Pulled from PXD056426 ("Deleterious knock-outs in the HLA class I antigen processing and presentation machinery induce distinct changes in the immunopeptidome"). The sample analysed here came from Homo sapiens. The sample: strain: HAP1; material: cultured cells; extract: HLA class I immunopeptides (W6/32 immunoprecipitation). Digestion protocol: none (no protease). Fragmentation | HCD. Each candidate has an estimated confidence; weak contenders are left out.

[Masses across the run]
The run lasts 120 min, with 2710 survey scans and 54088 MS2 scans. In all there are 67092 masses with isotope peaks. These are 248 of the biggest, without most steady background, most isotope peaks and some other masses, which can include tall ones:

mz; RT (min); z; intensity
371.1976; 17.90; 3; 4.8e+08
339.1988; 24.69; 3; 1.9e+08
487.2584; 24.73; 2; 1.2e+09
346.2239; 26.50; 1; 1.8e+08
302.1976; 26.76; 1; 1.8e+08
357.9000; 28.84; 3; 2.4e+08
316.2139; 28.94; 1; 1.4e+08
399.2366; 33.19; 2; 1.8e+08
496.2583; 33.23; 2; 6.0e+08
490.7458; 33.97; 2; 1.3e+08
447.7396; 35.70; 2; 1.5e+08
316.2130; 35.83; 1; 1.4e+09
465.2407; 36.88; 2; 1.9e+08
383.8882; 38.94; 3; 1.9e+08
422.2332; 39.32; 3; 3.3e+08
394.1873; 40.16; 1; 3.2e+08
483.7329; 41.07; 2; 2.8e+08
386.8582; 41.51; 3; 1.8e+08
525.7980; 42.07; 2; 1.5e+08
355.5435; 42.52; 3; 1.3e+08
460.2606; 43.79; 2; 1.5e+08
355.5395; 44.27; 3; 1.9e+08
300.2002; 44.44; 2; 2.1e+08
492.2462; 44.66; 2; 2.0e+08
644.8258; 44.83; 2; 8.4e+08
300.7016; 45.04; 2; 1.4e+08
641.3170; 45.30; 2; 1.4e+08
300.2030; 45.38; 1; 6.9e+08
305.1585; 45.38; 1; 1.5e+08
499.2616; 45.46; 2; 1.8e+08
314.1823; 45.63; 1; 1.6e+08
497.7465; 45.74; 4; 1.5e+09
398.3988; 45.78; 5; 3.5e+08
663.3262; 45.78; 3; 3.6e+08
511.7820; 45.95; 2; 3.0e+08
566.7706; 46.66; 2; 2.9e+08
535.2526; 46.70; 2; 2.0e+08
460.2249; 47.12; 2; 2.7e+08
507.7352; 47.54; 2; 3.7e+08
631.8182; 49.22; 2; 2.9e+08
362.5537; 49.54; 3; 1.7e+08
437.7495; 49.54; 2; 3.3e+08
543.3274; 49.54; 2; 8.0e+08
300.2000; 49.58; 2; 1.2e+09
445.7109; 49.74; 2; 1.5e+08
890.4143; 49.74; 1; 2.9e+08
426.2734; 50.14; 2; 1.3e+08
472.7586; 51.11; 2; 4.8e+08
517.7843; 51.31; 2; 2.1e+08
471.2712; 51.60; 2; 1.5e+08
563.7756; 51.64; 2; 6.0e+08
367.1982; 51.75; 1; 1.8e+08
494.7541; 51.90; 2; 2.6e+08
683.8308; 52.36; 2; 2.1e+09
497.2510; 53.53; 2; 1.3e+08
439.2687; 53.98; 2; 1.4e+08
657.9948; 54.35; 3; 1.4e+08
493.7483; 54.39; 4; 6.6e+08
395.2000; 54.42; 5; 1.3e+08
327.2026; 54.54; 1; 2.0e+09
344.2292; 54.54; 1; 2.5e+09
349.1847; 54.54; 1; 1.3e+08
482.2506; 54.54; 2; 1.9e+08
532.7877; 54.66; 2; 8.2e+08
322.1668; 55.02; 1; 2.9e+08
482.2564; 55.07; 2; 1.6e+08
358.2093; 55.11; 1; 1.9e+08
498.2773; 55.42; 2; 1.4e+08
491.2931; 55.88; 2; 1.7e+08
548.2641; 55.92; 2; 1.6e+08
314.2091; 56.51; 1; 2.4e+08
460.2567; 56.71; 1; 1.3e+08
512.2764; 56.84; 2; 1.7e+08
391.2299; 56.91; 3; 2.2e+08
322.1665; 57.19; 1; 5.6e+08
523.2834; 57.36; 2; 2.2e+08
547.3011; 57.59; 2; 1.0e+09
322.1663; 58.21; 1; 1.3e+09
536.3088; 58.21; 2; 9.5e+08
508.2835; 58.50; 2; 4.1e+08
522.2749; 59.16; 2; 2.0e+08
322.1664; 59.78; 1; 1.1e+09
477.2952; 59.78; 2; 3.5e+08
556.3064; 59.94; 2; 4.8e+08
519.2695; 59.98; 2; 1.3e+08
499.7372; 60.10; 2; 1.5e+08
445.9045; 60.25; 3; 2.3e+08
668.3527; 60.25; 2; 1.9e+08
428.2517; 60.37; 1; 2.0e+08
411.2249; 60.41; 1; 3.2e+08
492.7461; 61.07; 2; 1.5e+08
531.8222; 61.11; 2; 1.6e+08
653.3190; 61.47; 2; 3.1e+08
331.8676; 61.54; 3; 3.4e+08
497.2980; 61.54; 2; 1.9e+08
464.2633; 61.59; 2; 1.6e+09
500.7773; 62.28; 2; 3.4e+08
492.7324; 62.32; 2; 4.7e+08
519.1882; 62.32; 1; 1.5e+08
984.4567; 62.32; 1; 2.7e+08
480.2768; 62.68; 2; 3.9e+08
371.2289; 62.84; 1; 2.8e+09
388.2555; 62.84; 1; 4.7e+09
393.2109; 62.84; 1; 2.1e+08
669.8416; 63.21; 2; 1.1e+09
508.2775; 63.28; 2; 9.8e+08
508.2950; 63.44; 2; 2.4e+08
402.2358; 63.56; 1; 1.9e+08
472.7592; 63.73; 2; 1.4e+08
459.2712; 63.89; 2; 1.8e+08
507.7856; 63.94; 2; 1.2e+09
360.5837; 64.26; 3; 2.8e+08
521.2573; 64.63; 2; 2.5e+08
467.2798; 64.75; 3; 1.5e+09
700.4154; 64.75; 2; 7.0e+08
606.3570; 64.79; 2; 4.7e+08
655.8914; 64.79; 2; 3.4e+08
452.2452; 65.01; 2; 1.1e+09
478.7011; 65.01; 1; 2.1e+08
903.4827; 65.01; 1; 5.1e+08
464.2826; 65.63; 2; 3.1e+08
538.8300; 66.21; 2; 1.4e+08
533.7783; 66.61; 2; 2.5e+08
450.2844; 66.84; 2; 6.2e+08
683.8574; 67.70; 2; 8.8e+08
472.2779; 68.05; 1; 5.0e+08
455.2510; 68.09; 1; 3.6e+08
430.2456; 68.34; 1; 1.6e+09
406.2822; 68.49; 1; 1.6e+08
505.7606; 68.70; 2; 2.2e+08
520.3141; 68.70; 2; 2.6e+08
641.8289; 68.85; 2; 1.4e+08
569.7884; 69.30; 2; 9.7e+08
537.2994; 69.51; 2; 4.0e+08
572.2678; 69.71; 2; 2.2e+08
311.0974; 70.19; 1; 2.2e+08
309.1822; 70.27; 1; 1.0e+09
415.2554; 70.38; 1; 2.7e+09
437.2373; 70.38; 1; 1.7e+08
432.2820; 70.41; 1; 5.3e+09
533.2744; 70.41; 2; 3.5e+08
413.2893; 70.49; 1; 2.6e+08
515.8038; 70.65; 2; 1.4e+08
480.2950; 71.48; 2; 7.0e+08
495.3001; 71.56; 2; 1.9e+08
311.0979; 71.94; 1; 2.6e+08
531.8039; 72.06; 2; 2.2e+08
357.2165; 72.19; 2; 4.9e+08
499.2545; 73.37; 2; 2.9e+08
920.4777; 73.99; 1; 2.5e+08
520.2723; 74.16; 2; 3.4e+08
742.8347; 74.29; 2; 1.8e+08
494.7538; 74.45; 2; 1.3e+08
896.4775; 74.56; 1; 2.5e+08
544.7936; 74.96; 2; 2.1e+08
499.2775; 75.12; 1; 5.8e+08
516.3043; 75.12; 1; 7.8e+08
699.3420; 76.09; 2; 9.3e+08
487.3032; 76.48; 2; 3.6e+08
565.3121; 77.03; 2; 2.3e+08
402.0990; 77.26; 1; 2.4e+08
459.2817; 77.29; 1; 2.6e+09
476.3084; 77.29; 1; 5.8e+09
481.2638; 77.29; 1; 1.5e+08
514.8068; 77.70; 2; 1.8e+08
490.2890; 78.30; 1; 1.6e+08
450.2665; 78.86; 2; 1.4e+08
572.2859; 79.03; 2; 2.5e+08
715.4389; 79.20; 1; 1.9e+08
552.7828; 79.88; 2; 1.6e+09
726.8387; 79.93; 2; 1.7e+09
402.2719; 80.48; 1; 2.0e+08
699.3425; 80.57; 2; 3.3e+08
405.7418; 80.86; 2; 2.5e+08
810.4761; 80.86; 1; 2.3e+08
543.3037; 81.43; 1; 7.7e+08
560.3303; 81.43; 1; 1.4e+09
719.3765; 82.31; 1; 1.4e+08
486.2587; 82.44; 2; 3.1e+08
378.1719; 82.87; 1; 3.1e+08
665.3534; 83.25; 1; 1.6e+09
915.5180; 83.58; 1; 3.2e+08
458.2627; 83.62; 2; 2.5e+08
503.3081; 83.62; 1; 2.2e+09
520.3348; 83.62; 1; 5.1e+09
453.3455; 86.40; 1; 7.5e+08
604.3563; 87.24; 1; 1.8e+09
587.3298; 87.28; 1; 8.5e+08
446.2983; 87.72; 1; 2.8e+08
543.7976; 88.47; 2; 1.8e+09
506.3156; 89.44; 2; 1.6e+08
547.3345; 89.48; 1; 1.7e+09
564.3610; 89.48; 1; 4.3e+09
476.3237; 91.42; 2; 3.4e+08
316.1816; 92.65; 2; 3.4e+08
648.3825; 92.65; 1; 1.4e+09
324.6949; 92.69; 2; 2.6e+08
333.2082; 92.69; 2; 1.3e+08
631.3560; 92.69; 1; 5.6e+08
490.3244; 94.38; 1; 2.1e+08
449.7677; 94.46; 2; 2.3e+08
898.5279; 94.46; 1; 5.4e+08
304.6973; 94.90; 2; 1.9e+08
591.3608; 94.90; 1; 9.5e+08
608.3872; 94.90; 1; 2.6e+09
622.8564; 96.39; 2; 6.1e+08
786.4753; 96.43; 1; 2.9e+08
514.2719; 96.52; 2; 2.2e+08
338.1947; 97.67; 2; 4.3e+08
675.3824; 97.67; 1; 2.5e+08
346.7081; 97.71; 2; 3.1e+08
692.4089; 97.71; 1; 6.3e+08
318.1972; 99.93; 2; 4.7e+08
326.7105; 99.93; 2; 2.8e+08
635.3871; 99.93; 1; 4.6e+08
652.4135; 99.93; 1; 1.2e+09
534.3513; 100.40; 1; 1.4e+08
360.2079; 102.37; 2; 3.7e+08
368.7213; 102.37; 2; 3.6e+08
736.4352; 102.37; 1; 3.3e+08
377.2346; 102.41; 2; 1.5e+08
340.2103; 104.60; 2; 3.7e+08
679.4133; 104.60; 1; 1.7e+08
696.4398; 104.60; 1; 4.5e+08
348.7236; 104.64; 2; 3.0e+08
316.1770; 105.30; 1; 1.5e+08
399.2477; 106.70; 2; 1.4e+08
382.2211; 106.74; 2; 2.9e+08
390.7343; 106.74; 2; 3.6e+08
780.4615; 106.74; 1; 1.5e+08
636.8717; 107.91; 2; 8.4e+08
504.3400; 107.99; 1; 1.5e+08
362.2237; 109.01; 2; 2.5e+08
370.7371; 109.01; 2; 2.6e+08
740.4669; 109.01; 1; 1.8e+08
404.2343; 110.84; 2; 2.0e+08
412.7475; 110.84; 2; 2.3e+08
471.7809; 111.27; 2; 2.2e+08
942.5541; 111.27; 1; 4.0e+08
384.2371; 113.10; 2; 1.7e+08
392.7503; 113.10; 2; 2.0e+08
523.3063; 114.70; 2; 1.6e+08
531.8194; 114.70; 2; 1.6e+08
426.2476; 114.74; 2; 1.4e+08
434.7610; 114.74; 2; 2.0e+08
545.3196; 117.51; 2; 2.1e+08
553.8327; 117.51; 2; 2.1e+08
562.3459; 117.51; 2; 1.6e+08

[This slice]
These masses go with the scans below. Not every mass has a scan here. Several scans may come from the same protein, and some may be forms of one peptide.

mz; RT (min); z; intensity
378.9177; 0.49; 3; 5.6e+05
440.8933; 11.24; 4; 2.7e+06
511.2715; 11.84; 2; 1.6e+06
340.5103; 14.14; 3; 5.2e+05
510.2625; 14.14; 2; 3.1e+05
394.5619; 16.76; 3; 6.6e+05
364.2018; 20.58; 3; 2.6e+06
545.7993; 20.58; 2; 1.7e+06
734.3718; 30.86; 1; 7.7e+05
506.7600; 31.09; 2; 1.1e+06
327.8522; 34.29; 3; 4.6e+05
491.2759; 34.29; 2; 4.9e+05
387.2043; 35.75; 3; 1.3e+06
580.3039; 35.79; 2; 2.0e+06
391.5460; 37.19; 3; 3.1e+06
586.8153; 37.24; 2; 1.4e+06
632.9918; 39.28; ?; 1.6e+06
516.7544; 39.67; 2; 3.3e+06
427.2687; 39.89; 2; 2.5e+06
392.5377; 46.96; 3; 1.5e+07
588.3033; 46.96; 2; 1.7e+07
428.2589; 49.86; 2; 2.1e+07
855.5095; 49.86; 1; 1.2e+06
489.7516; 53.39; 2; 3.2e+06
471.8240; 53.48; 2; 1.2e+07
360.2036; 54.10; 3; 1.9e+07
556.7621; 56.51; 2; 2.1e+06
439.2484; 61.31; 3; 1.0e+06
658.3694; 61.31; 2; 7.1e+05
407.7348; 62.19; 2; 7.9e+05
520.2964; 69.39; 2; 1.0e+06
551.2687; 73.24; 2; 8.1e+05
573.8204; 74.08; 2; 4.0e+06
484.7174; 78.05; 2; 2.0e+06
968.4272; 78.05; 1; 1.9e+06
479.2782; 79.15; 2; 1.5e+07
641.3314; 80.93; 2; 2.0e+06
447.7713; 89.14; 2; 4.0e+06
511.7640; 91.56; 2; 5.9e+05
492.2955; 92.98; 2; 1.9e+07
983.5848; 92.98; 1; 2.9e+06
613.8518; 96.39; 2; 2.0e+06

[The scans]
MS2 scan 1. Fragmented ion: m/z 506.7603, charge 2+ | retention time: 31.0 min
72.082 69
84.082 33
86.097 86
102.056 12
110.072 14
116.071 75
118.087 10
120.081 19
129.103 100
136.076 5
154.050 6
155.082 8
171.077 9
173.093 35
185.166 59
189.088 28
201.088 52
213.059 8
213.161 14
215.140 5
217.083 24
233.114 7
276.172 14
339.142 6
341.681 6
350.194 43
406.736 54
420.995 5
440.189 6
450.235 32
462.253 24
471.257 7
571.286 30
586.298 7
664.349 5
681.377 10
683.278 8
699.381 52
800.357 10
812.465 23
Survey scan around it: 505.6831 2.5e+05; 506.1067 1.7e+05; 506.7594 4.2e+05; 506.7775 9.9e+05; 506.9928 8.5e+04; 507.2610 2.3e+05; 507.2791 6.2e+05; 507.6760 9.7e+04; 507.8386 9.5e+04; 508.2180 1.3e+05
Proposed peptide: TLQAGPGGASGP
Match confidence: 0.80
Alternative assignments: none
What each peak is: 86.097 is immonium L/I | 116.071 is y1 | 155.082 is y2-H2O | 173.093 is y2 | 215.140 is b2 | 471.257 is b5 | 664.349 is b8-H2O

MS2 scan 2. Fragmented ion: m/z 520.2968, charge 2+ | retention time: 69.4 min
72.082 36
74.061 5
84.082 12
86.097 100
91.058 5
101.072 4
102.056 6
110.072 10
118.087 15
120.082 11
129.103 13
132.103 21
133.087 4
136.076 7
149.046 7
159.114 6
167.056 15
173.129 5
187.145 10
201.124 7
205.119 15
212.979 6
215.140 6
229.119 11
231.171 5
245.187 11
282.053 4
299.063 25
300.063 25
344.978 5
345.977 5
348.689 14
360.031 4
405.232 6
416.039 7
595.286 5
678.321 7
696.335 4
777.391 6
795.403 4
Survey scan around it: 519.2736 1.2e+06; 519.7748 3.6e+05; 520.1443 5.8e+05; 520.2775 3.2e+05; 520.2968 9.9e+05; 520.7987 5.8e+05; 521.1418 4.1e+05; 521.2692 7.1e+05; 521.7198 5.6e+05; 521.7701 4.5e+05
Proposed peptide: SLHEQTVLL
Match confidence: 0.99
Alternative assignments: none
From: RNA helicase aquarius (AQR, O60306)
What each peak is: 72.082 is immonium V | 74.061 is immonium T | 86.097 is immonium L/I | 101.072 is immonium Q | 102.056 is immonium E | 110.072 is immonium H | 132.103 is y1 | 173.129 is a2 | 201.124 is b2 | 245.187 is y2 | 595.286 is b5 | 678.321 is b6-H2O | 696.335 is b6 | 777.391 is b7-H2O | 795.403 is b7

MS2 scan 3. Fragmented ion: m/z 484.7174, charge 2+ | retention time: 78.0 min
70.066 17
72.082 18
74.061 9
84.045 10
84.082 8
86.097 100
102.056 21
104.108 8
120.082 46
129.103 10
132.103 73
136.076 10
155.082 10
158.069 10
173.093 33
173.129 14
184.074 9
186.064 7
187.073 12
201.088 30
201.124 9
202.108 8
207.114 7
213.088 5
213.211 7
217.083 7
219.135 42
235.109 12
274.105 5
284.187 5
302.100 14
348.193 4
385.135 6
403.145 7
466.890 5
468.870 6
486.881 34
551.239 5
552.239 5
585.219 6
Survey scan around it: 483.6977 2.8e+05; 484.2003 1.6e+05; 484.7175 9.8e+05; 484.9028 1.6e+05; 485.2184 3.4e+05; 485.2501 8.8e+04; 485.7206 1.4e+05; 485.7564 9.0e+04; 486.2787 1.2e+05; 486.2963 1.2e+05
Proposed peptide: AETDGEFSL
Match confidence: 0.80
Alternative assignments: AESEADFSI - 0.10
From: RNA helicase aquarius (AQR, O60306), if the peptide is right
What each peak is (best match): 74.061 is immonium T | 84.045 is immonium E-H2O | 86.097 is immonium L/I | 102.056 is immonium E | 120.082 is immonium F | 132.103 is y1 | 173.093 is a2 | 187.073 is GE internal | 201.088 is b2 | 201.124 is y2-H2O | 207.114 is FS-CO internal | 217.083 is TD internal | 219.135 is y2 | 235.109 is FS internal | 274.105 is TDG internal | 302.100 is DGE internal | 348.193 is y3-H2O | 403.145 is ETDG internal | 585.219 is b6-H2O

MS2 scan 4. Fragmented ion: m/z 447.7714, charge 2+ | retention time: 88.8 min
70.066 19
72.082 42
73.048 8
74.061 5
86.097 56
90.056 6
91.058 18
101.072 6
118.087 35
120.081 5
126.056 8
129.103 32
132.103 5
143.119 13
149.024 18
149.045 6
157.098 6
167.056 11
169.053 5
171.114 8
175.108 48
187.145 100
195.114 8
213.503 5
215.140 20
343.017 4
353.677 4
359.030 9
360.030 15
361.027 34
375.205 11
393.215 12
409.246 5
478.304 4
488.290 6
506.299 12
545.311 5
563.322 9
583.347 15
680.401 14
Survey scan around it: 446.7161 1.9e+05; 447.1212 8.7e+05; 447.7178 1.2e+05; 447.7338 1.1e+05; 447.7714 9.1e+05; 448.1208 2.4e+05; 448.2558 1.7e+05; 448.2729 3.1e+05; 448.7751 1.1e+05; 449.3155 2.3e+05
Proposed peptide: TIPPPTLGV
Match confidence: 0.99
Alternative assignments: none
From: Terminal nucleotidyltransferase 4A (TENT4A, Q5XG87)
What each peak is: 70.066 is immonium P | 72.082 is immonium V | 74.061 is a1 | 86.097 is immonium L/I | 118.087 is y1 | 143.119 is LG-CO internal | 157.098 is y2-H2O | 171.114 is LG internal | 175.108 is y2 | 187.145 is a2 | 195.114 is PP internal | 215.140 is b2 | 393.215 is PPPT internal | 409.246 is b4 | 478.304 is a5 | 488.290 is b5-H2O | 506.299 is b5 | 563.322 is PPPTLG internal | 583.347 is y6 | 680.401 is y7

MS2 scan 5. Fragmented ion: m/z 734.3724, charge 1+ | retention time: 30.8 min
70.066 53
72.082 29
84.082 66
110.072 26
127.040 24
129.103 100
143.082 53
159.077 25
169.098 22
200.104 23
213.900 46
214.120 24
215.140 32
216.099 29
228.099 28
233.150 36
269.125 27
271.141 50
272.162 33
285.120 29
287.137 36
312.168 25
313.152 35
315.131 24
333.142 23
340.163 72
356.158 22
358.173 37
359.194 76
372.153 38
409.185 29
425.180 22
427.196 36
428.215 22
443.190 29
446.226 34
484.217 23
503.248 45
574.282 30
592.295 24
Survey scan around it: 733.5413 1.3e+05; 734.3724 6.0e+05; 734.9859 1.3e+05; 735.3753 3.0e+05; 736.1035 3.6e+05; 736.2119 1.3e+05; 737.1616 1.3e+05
Proposed peptide: AAAGSSGTL
Match confidence: 0.99
Alternative assignments: none
From: Androgen receptor (AR, P10275)
What each peak is: 143.082 is b2 | 200.104 is AAG internal | 214.120 is b3 | 215.140 is y2-H2O | 216.099 is AGS internal | 233.150 is y2 | 271.141 is b4 | 272.162 is y3-H2O | 287.137 is AAGS internal | 333.142 is SSGT internal | 340.163 is b5-H2O | 358.173 is b5 | 359.194 is y4-H2O | 427.196 is b6-H2O | 446.226 is y5-H2O | 484.217 is b7-H2O | 503.248 is y6-H2O | 574.282 is y7-H2O | 592.295 is y7

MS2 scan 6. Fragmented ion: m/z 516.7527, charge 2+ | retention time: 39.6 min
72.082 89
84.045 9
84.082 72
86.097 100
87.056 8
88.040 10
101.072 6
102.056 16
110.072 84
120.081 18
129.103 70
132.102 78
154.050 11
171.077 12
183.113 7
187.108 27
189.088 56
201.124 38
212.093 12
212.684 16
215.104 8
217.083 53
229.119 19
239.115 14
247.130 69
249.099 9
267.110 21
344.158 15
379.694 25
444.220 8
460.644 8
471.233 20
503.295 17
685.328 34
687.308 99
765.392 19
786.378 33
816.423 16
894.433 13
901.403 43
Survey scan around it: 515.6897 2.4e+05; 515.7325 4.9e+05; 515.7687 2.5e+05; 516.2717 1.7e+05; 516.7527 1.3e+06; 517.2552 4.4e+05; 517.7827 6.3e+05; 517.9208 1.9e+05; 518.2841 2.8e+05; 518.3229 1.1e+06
Proposed peptide: SEARQDVDL
Match confidence: 0.99
Alternative assignments: none
From: Microtubule-associated protein 1B (MAP1B, P46821)
What each peak is: 72.082 is immonium V | 84.045 is immonium E-H2O | 86.097 is immonium L/I | 88.040 is immonium D | 101.072 is immonium Q | 102.056 is immonium E | 132.102 is y1 | 187.108 is DV-CO internal | 189.088 is a2 | 215.104 is DV internal | 217.083 is b2 | 229.119 is y2-H2O | 247.130 is y2 | 344.158 is b6++ | 444.220 is b4 | 471.233 is ARQD internal | 687.308 is b6 | 786.378 is b7 | 816.423 is y7 | 901.403 is b8

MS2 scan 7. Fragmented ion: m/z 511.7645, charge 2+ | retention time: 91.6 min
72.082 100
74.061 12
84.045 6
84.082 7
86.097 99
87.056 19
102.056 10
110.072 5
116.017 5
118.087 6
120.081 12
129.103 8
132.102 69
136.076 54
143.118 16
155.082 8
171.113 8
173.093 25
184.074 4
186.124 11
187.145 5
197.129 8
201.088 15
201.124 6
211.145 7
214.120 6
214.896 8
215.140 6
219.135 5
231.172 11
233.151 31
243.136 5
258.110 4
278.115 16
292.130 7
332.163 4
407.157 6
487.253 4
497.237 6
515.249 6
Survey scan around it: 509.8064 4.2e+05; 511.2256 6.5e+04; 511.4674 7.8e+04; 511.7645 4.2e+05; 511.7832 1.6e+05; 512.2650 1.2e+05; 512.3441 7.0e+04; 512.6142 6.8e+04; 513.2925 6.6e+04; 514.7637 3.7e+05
Proposed peptide: AEGGSLYNVL
Match confidence: 0.99
Alternative assignments: none
From: Mitogen-activated protein kinase kinase kinase 7 (MAP3K7, O43318)
What each peak is: 72.082 is immonium V | 84.045 is immonium E-H2O | 86.097 is immonium L/I | 87.056 is immonium N | 102.056 is immonium E | 132.102 is y1 | 136.076 is immonium Y | 173.093 is a2 | 186.124 is NV-CO internal | 201.088 is b2 | 201.124 is SL internal | 214.120 is NV internal | 231.172 is y2 | 258.110 is b3 | 278.115 is YN internal | 487.253 is a6 | 497.237 is b6-H2O | 515.249 is b6

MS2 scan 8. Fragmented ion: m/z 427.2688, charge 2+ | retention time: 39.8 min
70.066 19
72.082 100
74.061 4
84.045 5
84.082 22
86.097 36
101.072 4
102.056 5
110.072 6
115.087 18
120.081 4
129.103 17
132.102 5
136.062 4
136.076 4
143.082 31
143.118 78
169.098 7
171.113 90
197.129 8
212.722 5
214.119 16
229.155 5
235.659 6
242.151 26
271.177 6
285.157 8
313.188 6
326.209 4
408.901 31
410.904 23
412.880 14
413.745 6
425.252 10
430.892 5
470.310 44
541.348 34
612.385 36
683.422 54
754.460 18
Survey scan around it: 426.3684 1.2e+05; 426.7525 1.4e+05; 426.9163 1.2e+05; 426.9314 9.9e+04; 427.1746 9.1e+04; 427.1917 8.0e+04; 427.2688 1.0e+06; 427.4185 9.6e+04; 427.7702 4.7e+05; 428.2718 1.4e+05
Proposed peptide: VAAARAVPV
Match confidence: 0.95
Alternative assignments: none
From: tRNA dimethylallyltransferase (TRIT1, Q9H3H1)
What each peak is: 70.066 is immonium P | 72.082 is immonium V | 115.087 is AA-CO internal | 143.082 is AA internal | 143.118 is a2 | 171.113 is b2 | 197.129 is y2-H2O | 214.119 is AAA internal | 242.151 is b3 | 271.177 is y5++ | 313.188 is b4 | 541.348 is y5 | 612.385 is y6 | 683.422 is y7 | 754.460 is y8

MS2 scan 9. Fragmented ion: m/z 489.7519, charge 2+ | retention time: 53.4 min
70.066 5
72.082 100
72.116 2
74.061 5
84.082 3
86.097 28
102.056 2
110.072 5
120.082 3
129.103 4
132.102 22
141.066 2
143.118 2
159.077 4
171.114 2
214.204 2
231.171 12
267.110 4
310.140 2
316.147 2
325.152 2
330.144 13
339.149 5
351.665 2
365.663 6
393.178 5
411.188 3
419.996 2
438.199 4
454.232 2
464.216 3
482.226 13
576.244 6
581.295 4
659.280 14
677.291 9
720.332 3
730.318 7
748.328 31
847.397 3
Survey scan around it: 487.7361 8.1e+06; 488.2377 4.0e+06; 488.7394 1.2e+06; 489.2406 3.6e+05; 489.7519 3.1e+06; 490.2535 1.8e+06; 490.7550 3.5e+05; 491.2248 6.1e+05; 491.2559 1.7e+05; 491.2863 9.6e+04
Proposed peptide: HEPPDTAVL
Match confidence: 0.99
Alternative assignments: none
From: Coiled-coil domain-containing protein R3HCC1L (R3HCC1L, Q7Z5L2)
What each peak is: 70.066 is immonium P | 72.082 is immonium V | 74.061 is immonium T | 86.097 is immonium L/I | 102.056 is immonium E | 110.072 is immonium H | 132.102 is y1 | 143.118 is AV-CO internal | 171.114 is AV internal | 231.171 is y2 | 267.110 is b2 | 310.140 is PPD internal | 330.144 is b6-H2O++ | 339.149 is b6++ | 365.663 is b7-H2O++ | 411.188 is PPDT internal | 482.226 is PPDTA internal | 576.244 is b5 | 581.295 is PPDTAV internal | 659.280 is b6-H2O | 677.291 is b6 | 720.332 is a7 | 730.318 is b7-H2O | 748.328 is b7 | 847.397 is b8

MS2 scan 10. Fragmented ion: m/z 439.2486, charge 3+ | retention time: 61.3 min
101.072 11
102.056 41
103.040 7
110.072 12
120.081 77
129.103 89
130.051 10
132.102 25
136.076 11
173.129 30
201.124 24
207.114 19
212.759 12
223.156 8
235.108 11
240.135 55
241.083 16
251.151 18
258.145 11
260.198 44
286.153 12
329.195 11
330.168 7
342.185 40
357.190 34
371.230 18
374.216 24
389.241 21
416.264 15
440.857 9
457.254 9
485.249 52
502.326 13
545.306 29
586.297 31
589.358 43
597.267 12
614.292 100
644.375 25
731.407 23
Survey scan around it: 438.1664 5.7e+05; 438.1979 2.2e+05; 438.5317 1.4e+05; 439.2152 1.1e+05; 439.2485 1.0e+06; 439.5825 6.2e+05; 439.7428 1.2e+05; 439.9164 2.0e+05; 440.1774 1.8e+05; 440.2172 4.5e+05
Proposed peptide: REAQELSLEKL
Match confidence: 0.99
Alternative assignments: none
From: TraB domain-containing protein (TRABD, Q9H4I3)
What each peak is: 101.072 is immonium Q | 102.056 is immonium E | 132.102 is y1 | 260.198 is y2 | 286.153 is b2 | 329.195 is a3 | 330.168 is ELS internal | 357.190 is b3 | 371.230 is y3-H2O | 389.241 is y3 | 457.254 is a4 | 485.249 is b4 | 502.326 is y4 | 586.297 is a5 | 589.358 is y5 | 597.267 is b5-NH3 | 614.292 is b5

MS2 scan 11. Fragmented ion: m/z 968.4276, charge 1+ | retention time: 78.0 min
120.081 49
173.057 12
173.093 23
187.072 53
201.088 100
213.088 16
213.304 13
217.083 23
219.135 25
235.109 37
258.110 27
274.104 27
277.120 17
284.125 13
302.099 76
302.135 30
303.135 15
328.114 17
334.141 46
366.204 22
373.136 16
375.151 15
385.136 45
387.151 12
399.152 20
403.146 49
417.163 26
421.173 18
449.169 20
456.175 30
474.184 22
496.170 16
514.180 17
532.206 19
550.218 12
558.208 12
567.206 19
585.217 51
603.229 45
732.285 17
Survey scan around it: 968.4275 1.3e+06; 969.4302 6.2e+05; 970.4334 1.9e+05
Proposed peptide: AETDGEFSL
Match confidence: 0.99
Alternative assignments: none
From: RNA helicase aquarius (AQR, O60306)
What each peak is: 120.081 is immonium F | 173.057 is DG internal | 173.093 is a2 | 187.072 is GE internal | 201.088 is b2 | 217.083 is TD internal | 219.135 is y2 | 235.109 is FS internal | 274.104 is TDG internal | 277.120 is EF internal | 302.099 is DGE internal | 302.135 is b3 | 334.141 is GEF internal | 366.204 is y3 | 399.152 is b4-H2O | 403.146 is ETDG internal | 417.163 is b4 | 421.173 is GEFS internal | 449.169 is DGEF internal | 456.175 is b5-H2O | 474.184 is b5 | 585.217 is b6-H2O | 603.229 is b6 | 732.285 is b7-H2O

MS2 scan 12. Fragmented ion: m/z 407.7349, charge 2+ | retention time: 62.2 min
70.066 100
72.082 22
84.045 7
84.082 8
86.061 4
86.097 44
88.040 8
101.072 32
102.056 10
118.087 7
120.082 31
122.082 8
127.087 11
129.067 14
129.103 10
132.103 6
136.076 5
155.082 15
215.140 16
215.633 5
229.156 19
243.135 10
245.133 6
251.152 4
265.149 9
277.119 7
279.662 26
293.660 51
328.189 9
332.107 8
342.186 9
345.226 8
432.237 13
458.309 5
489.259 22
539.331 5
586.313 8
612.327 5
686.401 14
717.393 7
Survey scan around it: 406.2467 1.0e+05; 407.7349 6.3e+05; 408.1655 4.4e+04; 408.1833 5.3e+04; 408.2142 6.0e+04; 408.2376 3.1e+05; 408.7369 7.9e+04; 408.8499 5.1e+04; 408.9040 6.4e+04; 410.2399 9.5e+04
Proposed peptide: GAFRGPPL
Match confidence: 0.99
Alternative assignments: none
From: ETS domain-containing transcription factor ERF (ERF, P50548)
What each peak is: 70.066 is immonium P | 86.097 is immonium L/I | 101.072 is a2 | 120.082 is immonium F | 127.087 is GP-CO internal | 129.067 is b2 | 132.103 is y1 | 155.082 is GP internal | 229.156 is y2 | 245.133 is b5++ | 293.660 is b6++ | 342.186 is b7++ | 432.237 is b4 | 489.259 is b5 | 539.331 is y5 | 586.313 is b6 | 686.401 is y6

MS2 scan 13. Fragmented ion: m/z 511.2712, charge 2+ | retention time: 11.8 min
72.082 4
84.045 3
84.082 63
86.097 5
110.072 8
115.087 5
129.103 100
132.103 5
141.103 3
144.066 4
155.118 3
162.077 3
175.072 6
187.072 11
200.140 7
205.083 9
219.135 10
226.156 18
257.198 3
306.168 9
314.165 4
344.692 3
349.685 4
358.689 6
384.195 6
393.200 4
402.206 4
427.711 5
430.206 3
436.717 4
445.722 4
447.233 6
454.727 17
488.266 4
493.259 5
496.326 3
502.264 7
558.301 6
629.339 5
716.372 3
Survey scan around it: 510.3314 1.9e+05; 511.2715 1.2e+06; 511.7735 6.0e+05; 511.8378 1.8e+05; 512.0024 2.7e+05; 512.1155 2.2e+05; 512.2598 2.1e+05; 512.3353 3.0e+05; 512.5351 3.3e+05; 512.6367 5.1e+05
Proposed peptide: RESGKASSSL
Match confidence: 0.99
Alternative assignments: none
From: Protein kinase C iota type (PRKCI, P41743)
What each peak is: 84.045 is immonium E-H2O | 84.082 is immonium K-NH3 | 86.097 is immonium L/I | 132.103 is y1 | 219.135 is y2 | 306.168 is y3 | 349.685 is b7-H2O++ | 358.689 is b7++ | 393.200 is y4 | 402.206 is b8++ | 430.206 is b4 | 436.717 is b9-H2O++ | 445.722 is b9++ | 502.264 is p-H2O++ | 558.301 is b5 | 629.339 is b6 | 716.372 is b7

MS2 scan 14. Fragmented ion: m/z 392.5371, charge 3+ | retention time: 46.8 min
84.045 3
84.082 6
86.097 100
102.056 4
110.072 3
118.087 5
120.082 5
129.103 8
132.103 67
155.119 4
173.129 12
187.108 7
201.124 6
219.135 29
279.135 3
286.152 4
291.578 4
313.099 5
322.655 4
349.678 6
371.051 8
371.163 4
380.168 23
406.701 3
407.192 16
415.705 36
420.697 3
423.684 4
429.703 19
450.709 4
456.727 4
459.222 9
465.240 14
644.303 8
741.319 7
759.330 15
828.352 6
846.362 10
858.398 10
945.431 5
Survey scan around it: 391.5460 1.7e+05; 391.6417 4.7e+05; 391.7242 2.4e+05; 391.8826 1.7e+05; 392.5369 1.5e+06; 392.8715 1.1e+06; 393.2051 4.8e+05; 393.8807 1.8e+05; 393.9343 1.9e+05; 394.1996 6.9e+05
Proposed peptide: REKDDDVVSL
Match confidence: 0.99
Alternative assignments: none
From: Neuroepithelial cell-transforming gene 1 protein (NET1, Q7Z628)
What each peak is: 84.045 is immonium E-H2O | 84.082 is immonium K-NH3 | 86.097 is immonium L/I | 102.056 is immonium E | 132.103 is y1 | 187.108 is VS internal | 201.124 is y2-H2O | 219.135 is y2 | 286.152 is b2 | 322.655 is b5++ | 371.163 is b6-H2O++ | 380.168 is b6++ | 420.697 is b7-H2O++ | 429.703 is b7++ | 644.303 is b5 | 741.319 is b6-H2O | 759.330 is b6 | 858.398 is b7

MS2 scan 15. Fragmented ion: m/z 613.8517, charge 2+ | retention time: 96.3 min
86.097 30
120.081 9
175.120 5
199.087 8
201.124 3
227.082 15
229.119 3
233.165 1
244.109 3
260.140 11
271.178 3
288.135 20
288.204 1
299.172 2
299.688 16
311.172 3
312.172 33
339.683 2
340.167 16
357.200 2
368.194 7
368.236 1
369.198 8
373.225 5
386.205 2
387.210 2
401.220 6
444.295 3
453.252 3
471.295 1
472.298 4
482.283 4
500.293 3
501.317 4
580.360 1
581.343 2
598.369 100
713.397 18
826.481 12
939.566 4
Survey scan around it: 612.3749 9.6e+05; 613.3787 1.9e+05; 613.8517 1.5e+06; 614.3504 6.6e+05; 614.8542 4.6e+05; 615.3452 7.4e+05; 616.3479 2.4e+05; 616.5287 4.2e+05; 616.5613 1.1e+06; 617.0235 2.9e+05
Proposed peptide: unassigned

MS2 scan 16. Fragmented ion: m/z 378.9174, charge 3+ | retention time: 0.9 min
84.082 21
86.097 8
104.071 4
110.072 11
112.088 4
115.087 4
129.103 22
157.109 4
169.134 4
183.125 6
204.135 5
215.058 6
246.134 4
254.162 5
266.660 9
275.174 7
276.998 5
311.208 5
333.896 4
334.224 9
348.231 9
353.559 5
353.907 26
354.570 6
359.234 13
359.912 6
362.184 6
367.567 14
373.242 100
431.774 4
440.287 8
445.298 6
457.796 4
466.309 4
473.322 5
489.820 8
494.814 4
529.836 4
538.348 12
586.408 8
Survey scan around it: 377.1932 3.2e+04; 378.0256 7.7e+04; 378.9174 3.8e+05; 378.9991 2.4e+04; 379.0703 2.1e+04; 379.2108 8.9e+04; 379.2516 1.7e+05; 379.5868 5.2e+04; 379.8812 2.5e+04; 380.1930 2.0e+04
Proposed peptide: RVHRLLRKG
Match confidence: 0.99
Alternative assignments: none
From: Histone H2A type 1-D (H2AC7, P20671) (or a close relative)
What each peak is: 84.082 is immonium K-NH3 | 86.097 is immonium L/I | 110.072 is immonium H | 112.088 is immonium R-NH3 | 204.135 is y2 | 266.660 is b4-NH3++ | 275.174 is b4++ | 373.242 is p-NH3+++ | 431.774 is y7-NH3++ | 440.287 is y7++ | 457.796 is b7-NH3++ | 466.309 is b7++ | 473.322 is y4 | 489.820 is y8++ | 586.408 is y5

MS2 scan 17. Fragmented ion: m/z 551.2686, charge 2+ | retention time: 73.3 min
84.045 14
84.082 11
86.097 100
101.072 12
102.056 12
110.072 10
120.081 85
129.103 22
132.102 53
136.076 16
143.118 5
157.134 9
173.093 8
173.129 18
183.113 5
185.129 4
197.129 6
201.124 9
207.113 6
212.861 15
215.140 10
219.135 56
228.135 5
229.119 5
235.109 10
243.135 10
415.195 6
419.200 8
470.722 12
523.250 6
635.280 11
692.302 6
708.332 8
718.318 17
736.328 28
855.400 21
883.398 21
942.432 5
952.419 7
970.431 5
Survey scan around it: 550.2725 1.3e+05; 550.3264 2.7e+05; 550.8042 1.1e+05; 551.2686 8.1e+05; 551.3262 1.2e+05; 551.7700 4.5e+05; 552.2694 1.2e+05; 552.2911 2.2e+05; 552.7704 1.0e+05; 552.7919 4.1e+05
Proposed peptide: REEYGTFSL
Match confidence: 0.99
Alternative assignments: none
From: Protein O-mannosyl-transferase TMEM260 (TMEM260, Q9NX78)
What each peak is: 84.045 is immonium E-H2O | 86.097 is immonium L/I | 102.056 is immonium E | 120.081 is immonium F | 132.102 is y1 | 136.076 is immonium Y | 201.124 is y2-H2O | 207.113 is FS-CO internal | 219.135 is y2 | 235.109 is FS internal | 415.195 is b3 | 635.280 is b5 | 708.332 is a6 | 718.318 is b6-H2O | 736.328 is b6 | 855.400 is a7 | 883.398 is b7 | 942.432 is a8 | 952.419 is b8-H2O | 970.431 is b8

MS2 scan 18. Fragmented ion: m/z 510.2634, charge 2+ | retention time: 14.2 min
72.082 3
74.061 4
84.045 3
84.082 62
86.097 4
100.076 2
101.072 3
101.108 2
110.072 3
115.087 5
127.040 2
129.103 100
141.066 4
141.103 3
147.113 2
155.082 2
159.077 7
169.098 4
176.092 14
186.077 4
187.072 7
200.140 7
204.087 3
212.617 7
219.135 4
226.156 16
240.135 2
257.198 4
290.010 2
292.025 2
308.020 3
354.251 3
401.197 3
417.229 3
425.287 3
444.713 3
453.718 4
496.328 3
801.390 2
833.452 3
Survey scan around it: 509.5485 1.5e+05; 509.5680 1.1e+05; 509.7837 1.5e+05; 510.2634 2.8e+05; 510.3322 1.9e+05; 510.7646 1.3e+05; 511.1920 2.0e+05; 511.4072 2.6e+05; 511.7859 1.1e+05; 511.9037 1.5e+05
Proposed peptide: GEAGRSKDSL
Match confidence: 0.90
Alternative assignments: none
From: Phosphatidylinositol-3,5-bisphosphate 3-phosphatase MTMR3 (MTMR3, Q13615)
What each peak is: 84.045 is immonium E-H2O | 84.082 is immonium K-NH3 | 86.097 is immonium L/I | 101.108 is immonium K | 159.077 is a2 | 187.072 is b2 | 219.135 is y2 | 401.197 is b8++ | 417.229 is y8++ | 444.713 is b9++ | 801.390 is b8 | 833.452 is y8

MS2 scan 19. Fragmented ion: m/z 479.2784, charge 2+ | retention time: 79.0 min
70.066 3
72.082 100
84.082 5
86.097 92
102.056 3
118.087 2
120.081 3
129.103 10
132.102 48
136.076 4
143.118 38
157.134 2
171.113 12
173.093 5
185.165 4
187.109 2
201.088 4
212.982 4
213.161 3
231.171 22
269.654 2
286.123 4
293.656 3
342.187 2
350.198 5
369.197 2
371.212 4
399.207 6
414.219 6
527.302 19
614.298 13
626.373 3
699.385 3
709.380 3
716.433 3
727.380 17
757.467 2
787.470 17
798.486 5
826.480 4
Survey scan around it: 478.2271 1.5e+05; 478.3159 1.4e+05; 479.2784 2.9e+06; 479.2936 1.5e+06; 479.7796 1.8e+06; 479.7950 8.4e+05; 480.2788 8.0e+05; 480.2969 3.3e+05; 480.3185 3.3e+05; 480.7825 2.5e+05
Proposed peptide: AEKGPMIVL
Match confidence: 0.99
Alternative assignments: none
From: Cell division control protein 6 homolog (CDC6, Q99741)
What each peak is: 70.066 is immonium P | 72.082 is immonium V | 84.082 is immonium K-NH3 | 86.097 is immonium L/I | 102.056 is immonium E | 132.102 is y1 | 173.093 is a2 | 201.088 is b2 | 213.161 is y2-H2O | 231.171 is y2 | 286.123 is GPM internal | 342.187 is PMI internal | 399.207 is GPMI internal | 414.219 is KGPM internal | 614.298 is b6 | 699.385 is a7 | 709.380 is b7-H2O | 727.380 is b7 | 757.467 is y7

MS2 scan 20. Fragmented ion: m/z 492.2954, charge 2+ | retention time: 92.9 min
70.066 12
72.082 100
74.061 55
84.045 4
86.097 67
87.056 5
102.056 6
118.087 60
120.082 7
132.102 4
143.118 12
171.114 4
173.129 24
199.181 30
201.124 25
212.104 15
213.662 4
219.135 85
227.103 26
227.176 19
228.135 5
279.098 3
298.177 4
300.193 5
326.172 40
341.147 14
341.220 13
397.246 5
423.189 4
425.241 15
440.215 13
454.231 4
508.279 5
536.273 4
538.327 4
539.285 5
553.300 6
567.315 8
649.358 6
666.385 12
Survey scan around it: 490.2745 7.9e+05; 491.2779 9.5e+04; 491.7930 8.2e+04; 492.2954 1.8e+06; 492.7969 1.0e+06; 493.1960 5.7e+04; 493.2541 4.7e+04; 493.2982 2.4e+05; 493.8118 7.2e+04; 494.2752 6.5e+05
Proposed peptide: ILNPEVVTV
Match confidence: 0.85
Alternative assignments: none
From: Protein TASOR (TASOR, Q9UK61)
What each peak is: 70.066 is immonium P | 72.082 is immonium V | 74.061 is immonium T | 84.045 is immonium E-H2O | 86.097 is immonium L/I | 87.056 is immonium N | 102.056 is immonium E | 118.087 is y1 | 199.181 is a2 | 201.124 is y2-H2O | 212.104 is NP internal | 219.135 is y2 | 227.103 is PE internal | 227.176 is b2 | 228.135 is LN internal | 300.193 is y3-H2O | 326.172 is PEV internal | 341.147 is NPE internal | 341.220 is b3 | 425.241 is PEVV internal | 440.215 is NPEV internal | 454.231 is LNPE internal | 567.315 is b5 | 649.358 is b6-NH3 | 666.385 is b6

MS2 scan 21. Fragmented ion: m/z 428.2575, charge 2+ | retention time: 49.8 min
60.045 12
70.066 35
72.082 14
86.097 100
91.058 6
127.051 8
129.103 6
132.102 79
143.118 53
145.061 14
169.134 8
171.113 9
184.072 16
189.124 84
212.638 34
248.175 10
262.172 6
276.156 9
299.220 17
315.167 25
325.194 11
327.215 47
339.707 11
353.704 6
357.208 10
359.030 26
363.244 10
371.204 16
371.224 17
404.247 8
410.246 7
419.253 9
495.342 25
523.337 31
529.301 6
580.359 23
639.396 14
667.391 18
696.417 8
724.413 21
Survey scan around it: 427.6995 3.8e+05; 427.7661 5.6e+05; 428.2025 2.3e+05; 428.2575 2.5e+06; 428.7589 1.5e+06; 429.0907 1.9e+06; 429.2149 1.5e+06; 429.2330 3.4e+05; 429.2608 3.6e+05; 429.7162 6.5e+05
Proposed peptide: RAVPVGSGL
Match confidence: 0.99
Alternative assignments: none
From: tRNA dimethylallyltransferase (TRIT1, Q9H3H1)
What each peak is: 60.045 is immonium S | 70.066 is immonium P | 72.082 is immonium V | 86.097 is immonium L/I | 127.051 is GS-H2O internal | 132.102 is y1 | 145.061 is GS internal | 171.113 is y2-H2O | 189.124 is y2 | 212.638 is b4++ | 262.172 is b5++ | 276.156 is y3 | 299.220 is a3 | 315.167 is y4-H2O | 325.194 is b7-H2O++ | 327.215 is b3 | 353.704 is b8-H2O++ | 419.253 is p-H2O++ | 495.342 is a5 | 523.337 is b5 | 529.301 is y6 | 580.359 is b6 | 639.396 is a7 | 667.391 is b7 | 696.417 is a8 | 724.413 is b8

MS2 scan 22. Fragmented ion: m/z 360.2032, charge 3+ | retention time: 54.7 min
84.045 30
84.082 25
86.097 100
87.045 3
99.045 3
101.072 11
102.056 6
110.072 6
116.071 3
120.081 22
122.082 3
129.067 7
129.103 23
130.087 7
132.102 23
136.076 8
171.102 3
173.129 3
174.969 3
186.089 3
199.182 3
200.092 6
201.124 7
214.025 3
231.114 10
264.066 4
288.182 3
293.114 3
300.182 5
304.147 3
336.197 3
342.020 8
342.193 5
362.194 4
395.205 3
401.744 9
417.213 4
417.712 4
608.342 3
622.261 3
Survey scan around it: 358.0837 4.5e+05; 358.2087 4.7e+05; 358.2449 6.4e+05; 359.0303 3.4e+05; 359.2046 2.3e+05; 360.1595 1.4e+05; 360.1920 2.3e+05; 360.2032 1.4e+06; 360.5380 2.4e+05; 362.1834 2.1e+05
Proposed peptide: KEHPDVQLL
Match confidence: 0.98
Alternative assignments: none
From: Neuroepithelial cell-transforming gene 1 protein (NET1, Q7Z628)
What each peak is: 84.045 is immonium E-H2O | 84.082 is immonium K-NH3 | 86.097 is immonium L/I | 101.072 is immonium Q | 102.056 is immonium E | 110.072 is immonium H | 132.102 is y1 | 304.147 is b5++ | 395.205 is b3 | 417.712 is b7++

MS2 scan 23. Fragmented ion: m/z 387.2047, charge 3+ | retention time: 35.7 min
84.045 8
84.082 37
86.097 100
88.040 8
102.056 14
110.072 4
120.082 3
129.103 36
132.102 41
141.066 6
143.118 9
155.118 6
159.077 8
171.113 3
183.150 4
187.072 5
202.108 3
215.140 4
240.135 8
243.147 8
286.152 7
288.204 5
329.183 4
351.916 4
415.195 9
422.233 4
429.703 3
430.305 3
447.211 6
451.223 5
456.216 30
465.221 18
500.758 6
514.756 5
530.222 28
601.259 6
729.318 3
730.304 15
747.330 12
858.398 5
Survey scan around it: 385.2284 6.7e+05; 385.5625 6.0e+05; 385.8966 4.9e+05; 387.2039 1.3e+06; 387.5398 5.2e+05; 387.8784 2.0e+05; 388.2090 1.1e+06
Proposed peptide: REEDAEKAVI
Match confidence: 0.99
Alternative assignments: none
From: Splicing factor U2AF 35 kDa subunit (U2AF1, Q01081)
What each peak is: 84.045 is immonium E-H2O | 84.082 is immonium K-NH3 | 86.097 is immonium L/I | 88.040 is immonium D | 102.056 is immonium E | 132.102 is y1 | 143.118 is AV-CO internal | 159.077 is DA-CO internal | 171.113 is AV internal | 187.072 is DA internal | 286.152 is b2 | 329.183 is AEK internal | 415.195 is b3 | 429.703 is b7++ | 430.305 is y4 | 456.216 is b8-H2O++ | 465.221 is b8++ | 514.756 is b9++ | 530.222 is b4 | 601.259 is b5 | 730.304 is b6 | 858.398 is b7

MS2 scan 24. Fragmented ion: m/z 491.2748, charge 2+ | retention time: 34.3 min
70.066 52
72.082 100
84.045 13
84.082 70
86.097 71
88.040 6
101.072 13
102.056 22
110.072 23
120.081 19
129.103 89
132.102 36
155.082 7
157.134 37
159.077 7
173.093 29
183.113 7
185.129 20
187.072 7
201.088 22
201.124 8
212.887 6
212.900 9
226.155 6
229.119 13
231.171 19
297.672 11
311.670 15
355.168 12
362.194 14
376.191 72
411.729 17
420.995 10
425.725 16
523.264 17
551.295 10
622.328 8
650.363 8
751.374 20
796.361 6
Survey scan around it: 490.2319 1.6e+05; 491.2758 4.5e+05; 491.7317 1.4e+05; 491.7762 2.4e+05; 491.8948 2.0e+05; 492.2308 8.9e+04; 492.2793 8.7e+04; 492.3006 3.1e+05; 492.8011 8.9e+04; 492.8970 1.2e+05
Proposed peptide: AEKGHVEVL
Match confidence: 0.98
Alternative assignments: none
From: 2-5A-dependent ribonuclease (RNASEL, Q05823)
What each peak is: 72.082 is immonium V | 84.045 is immonium E-H2O | 84.082 is immonium K-NH3 | 86.097 is immonium L/I | 102.056 is immonium E | 110.072 is immonium H | 132.102 is y1 | 173.093 is a2 | 201.088 is b2 | 201.124 is VE-CO internal | 229.119 is VE internal | 231.171 is y2 | 311.670 is b6++ | 376.191 is b7++ | 425.725 is b8++ | 523.264 is b5 | 622.328 is b6 | 751.374 is b7

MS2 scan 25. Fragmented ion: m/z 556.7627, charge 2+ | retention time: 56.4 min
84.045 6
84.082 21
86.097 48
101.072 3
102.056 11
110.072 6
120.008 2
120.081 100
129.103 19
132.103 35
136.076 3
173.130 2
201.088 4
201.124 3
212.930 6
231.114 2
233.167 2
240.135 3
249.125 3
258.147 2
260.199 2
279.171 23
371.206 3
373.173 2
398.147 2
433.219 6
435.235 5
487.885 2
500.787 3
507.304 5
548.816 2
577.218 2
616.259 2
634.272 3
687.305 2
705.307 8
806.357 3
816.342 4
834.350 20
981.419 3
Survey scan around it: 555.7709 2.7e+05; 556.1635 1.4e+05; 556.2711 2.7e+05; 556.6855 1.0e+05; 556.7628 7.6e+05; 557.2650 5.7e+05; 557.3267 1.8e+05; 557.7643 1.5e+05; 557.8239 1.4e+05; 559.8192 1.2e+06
Proposed peptide: KEDSSSAEFL
Match confidence: 0.99
Alternative assignments: none
From: Sorting nexin-1 (SNX1, Q13596)
What each peak is: 84.045 is immonium E-H2O | 84.082 is immonium K-NH3 | 86.097 is immonium L/I | 102.056 is immonium E | 120.081 is immonium F | 132.103 is y1 | 201.088 is AE internal | 240.135 is b2-H2O | 258.147 is b2 | 279.171 is y2 | 373.173 is b3 | 616.259 is b6-H2O | 634.272 is b6 | 705.307 is b7 | 806.357 is a8 | 816.342 is b8-H2O | 834.350 is b8 | 981.419 is b9

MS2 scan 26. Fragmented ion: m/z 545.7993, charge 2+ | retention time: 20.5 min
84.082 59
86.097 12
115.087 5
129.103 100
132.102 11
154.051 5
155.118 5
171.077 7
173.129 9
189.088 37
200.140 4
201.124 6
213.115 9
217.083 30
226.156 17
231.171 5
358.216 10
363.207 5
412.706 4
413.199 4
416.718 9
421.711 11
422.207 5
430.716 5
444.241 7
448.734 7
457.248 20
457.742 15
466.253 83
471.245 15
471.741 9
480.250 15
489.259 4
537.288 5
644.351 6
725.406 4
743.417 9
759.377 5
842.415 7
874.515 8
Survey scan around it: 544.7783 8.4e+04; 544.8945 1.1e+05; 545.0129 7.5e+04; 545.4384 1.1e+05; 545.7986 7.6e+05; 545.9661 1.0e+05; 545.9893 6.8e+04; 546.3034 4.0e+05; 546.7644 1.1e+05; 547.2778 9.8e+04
Proposed peptide: SESKRGNTVL
Match confidence: 0.90
Alternative assignments: none
From: Centrosomal protein 43 (CEP43, O95684)
What each peak is: 84.082 is immonium K-NH3 | 86.097 is immonium L/I | 132.102 is y1 | 189.088 is a2 | 217.083 is b2 | 231.171 is y2 | 421.711 is b8-H2O++ | 422.207 is b8-NH3++ | 430.716 is b8++ | 471.245 is b9-H2O++ | 471.741 is b9-NH3++ | 480.250 is b9++ | 537.288 is p-NH3++ | 759.377 is b7 | 842.415 is b8-H2O | 874.515 is y8

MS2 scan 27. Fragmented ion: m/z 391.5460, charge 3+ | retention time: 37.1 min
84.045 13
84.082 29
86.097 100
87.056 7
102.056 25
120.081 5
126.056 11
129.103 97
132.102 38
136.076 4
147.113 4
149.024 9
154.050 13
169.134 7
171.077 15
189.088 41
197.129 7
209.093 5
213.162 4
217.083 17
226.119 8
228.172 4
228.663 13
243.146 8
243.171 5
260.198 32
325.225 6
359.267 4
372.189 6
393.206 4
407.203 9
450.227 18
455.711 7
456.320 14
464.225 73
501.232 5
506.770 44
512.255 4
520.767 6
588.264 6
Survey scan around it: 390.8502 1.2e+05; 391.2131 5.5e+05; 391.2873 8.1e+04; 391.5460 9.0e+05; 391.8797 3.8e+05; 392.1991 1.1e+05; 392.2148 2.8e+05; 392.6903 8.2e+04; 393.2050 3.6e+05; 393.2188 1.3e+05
Proposed peptide: SENKEEPVKL
Match confidence: 0.99
Alternative assignments: none
From: WD repeat-containing protein 43 (WDR43, Q15061)
What each peak is: 84.045 is immonium E-H2O | 84.082 is immonium K-NH3 | 86.097 is immonium L/I | 87.056 is immonium N | 102.056 is immonium E | 132.102 is y1 | 189.088 is a2 | 217.083 is b2 | 228.663 is y4++ | 243.171 is y2-NH3 | 260.198 is y2 | 325.225 is PVK internal | 359.267 is y3 | 372.189 is ENK internal | 456.320 is y4 | 501.232 is ENKE internal | 588.264 is b5

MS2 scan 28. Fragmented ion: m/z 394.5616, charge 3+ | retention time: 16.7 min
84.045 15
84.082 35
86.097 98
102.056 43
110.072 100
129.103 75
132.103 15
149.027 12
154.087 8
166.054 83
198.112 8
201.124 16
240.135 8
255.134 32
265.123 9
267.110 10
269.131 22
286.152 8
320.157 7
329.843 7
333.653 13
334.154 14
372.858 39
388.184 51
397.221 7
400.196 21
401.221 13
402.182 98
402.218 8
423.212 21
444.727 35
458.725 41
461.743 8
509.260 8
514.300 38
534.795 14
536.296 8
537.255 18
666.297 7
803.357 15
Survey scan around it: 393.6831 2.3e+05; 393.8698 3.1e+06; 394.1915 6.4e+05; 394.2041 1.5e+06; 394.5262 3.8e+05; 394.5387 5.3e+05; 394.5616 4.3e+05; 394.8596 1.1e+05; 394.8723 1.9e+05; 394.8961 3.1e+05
Proposed peptide: REHLKEEKL
Match confidence: 0.99
Alternative assignments: none
From: Cysteine/serine-rich nuclear protein 2 (CSRNP2, Q9H175)
What each peak is: 84.045 is immonium E-H2O | 84.082 is immonium K-NH3 | 86.097 is immonium L/I | 102.056 is immonium E | 110.072 is immonium H | 132.103 is y1 | 286.152 is b2 | 397.221 is b6++ | 423.212 is b3 | 461.743 is b7++ | 536.296 is b4
Further peaks fit a co-eluting peptide: RENHEPERL [z=3] - 400.196 is b3 | 514.300 is y4 | 537.255 is b4 | 666.297 is b5

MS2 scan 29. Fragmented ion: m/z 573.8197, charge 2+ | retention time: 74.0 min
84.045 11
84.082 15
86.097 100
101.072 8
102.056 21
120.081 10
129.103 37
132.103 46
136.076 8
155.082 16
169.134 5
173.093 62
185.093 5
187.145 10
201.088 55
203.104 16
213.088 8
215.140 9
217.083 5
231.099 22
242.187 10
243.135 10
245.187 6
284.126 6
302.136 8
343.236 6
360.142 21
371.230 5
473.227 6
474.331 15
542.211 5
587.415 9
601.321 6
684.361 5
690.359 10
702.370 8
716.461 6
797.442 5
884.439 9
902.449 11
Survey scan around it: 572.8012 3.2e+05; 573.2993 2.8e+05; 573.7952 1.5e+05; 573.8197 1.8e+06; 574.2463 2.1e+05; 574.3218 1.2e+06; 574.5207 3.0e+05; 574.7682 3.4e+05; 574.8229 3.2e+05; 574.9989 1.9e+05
Proposed peptide: AETEEIKTIL
Match confidence: 0.99
Alternative assignments: none
From: Phosphorylase b kinase regulatory subunit alpha, skeletal muscle isoform (PHKA1, P46020)
What each peak is: 84.045 is immonium E-H2O | 84.082 is immonium K-NH3 | 86.097 is immonium L/I | 102.056 is immonium E | 132.103 is y1 | 173.093 is a2 | 187.145 is TI-CO internal | 201.088 is b2 | 203.104 is ET-CO internal | 213.088 is ET-H2O internal | 215.140 is TI internal | 231.099 is ET internal | 242.187 is IK internal | 243.135 is EI internal | 245.187 is y2 | 284.126 is b3-H2O | 302.136 is b3 | 343.236 is IKT internal | 360.142 is ETE internal | 371.230 is EIK internal | 473.227 is TEEI internal | 474.331 is y4 | 542.211 is b5-H2O | 587.415 is y5 | 716.461 is y6 | 884.439 is b8-H2O | 902.449 is b8

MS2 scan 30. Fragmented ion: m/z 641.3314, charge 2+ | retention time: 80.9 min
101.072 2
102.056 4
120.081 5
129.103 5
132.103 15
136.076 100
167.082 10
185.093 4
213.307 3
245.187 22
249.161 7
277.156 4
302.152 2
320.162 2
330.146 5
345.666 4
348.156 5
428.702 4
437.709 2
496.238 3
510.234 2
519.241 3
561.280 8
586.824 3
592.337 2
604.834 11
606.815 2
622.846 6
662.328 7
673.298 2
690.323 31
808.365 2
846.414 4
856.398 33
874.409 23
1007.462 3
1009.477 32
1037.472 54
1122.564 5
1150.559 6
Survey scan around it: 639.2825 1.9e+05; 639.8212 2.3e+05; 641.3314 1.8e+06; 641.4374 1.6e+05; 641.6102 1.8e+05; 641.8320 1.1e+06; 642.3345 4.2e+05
Proposed peptide: REFQEPSYIL
Match confidence: 0.99
Alternative assignments: none
From: Neurite extension and migration factor (NEXMIF, Q5QGS0)
What each peak is: 101.072 is immonium Q | 102.056 is immonium E | 120.081 is immonium F | 132.103 is y1 | 136.076 is immonium Y | 167.082 is PS-H2O internal | 185.093 is PS internal | 245.187 is y2 | 249.161 is YI-CO internal | 277.156 is YI internal | 330.146 is PSY-H2O internal | 345.666 is b5++ | 348.156 is PSY internal | 428.702 is b7-H2O++ | 437.709 is b7++ | 510.234 is b8-H2O++ | 519.241 is b8++ | 561.280 is b4 | 592.337 is y5 | 662.328 is a5 | 673.298 is b5-NH3 | 690.323 is b5 | 846.414 is a7 | 856.398 is b7-H2O | 874.409 is b7 | 1009.477 is a8 | 1037.472 is b8 | 1122.564 is a9 | 1150.559 is b9

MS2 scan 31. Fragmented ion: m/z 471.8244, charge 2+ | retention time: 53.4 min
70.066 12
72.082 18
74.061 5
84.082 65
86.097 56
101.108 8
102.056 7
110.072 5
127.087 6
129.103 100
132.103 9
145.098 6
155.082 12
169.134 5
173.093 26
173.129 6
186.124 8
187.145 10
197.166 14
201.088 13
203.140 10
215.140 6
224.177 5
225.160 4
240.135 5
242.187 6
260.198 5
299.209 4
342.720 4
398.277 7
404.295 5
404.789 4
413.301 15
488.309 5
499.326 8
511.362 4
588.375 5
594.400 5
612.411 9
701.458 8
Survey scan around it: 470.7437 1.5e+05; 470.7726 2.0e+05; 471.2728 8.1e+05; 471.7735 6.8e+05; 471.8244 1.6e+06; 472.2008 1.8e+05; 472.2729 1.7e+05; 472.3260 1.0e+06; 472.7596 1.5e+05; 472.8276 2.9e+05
Proposed peptide: KLLGKVTIA
Match confidence: 0.75
Alternative assignments: KIIQSLKL - 0.05; KLLKKEIA - 0.05
From: Histone H2A type 1-D (H2AC7, P20671) (or a close relative), if the peptide is right
What each peak is (best match): 72.082 is immonium V | 74.061 is immonium T | 84.082 is immonium K-NH3 | 86.097 is immonium L/I | 101.108 is a1 | 203.140 is y2 | 224.177 is b2-H2O | 225.160 is b2-NH3 | 242.187 is b2 | 299.209 is LGK internal | 342.720 is y7-NH3++ | 398.277 is LGKV internal | 588.375 is y6 | 701.458 is y7

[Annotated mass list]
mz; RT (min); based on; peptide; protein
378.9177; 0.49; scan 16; RVHRLLRKG; H2AC7 (or a close relative)
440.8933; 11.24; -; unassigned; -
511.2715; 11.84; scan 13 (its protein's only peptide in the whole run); RESGKASSSL; PRKCI (rests on one peptide)
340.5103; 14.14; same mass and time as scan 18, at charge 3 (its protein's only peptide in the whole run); GEAGRSKDSL; MTMR3 (rests on one peptide)
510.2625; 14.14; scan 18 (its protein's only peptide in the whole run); GEAGRSKDSL; MTMR3 (rests on one peptide)
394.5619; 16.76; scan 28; REHLKEEKL; CSRNP2
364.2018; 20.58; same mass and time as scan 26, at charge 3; SESKRGNTVL; CEP43
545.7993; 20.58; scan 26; SESKRGNTVL; CEP43
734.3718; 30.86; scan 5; AAAGSSGTL; AR
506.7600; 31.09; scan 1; TLQAGPGGASGP (uncertain); -
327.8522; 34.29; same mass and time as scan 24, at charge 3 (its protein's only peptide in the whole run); AEKGHVEVL; RNASEL (rests on one peptide)
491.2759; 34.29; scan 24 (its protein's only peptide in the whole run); AEKGHVEVL; RNASEL (rests on one peptide)
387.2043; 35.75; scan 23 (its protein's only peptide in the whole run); REEDAEKAVI; U2AF1 (rests on one peptide)
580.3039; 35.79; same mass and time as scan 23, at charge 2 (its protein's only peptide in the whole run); REEDAEKAVI; U2AF1 (rests on one peptide)
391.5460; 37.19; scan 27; SENKEEPVKL; WDR43
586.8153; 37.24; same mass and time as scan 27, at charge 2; SENKEEPVKL; WDR43
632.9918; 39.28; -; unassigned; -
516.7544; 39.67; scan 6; SEARQDVDL; MAP1B
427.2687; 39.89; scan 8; VAAARAVPV; TRIT1
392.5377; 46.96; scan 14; REKDDDVVSL; NET1
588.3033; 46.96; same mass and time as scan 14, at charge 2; REKDDDVVSL; NET1
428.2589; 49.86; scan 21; RAVPVGSGL; TRIT1
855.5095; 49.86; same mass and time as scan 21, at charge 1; RAVPVGSGL; TRIT1
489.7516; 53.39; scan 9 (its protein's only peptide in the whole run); HEPPDTAVL; R3HCC1L (rests on one peptide)
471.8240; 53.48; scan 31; KLLGKVTIA (uncertain); H2AC7 (or a close relative), if the peptide is right
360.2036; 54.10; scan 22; KEHPDVQLL; NET1
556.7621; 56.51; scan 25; KEDSSSAEFL; SNX1
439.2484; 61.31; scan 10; REAQELSLEKL; TRABD
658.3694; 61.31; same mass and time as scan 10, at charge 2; REAQELSLEKL; TRABD
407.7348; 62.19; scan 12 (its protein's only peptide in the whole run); GAFRGPPL; ERF (rests on one peptide)
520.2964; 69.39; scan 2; SLHEQTVLL; AQR
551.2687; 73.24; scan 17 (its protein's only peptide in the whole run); REEYGTFSL; TMEM260 (rests on one peptide)
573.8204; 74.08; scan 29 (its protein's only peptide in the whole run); AETEEIKTIL; PHKA1 (rests on one peptide)
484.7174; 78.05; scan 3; AETDGEFSL (uncertain); AQR, if the peptide is right
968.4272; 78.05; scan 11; AETDGEFSL; AQR
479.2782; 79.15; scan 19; AEKGPMIVL; CDC6
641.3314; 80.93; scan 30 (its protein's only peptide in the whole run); REFQEPSYIL; NEXMIF (rests on one peptide)
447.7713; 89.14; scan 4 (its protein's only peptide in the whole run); TIPPPTLGV; TENT4A (rests on one peptide)
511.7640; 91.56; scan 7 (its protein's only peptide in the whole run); AEGGSLYNVL; MAP3K7 (rests on one peptide)
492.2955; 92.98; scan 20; ILNPEVVTV; TASOR
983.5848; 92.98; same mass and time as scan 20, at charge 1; ILNPEVVTV; TASOR
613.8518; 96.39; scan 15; unassigned; -

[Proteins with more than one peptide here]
- Scans 2 and 11: 2 peptides of RNA helicase aquarius (AQR, O60306). These scans cover residues 132-147 of its 1485 residues. Scan 3 may belong here too.
- Scans 8 and 21: 2 peptides of tRNA dimethylallyltransferase (TRIT1, Q9H3H1). These scans cover residues 4-16 of its 467 residues.
- Scans 14 and 22: 2 peptides of Neuroepithelial cell-transforming gene 1 protein (NET1, Q7Z628). These scans cover residues 70-79 and 331-339 of its 596 residues.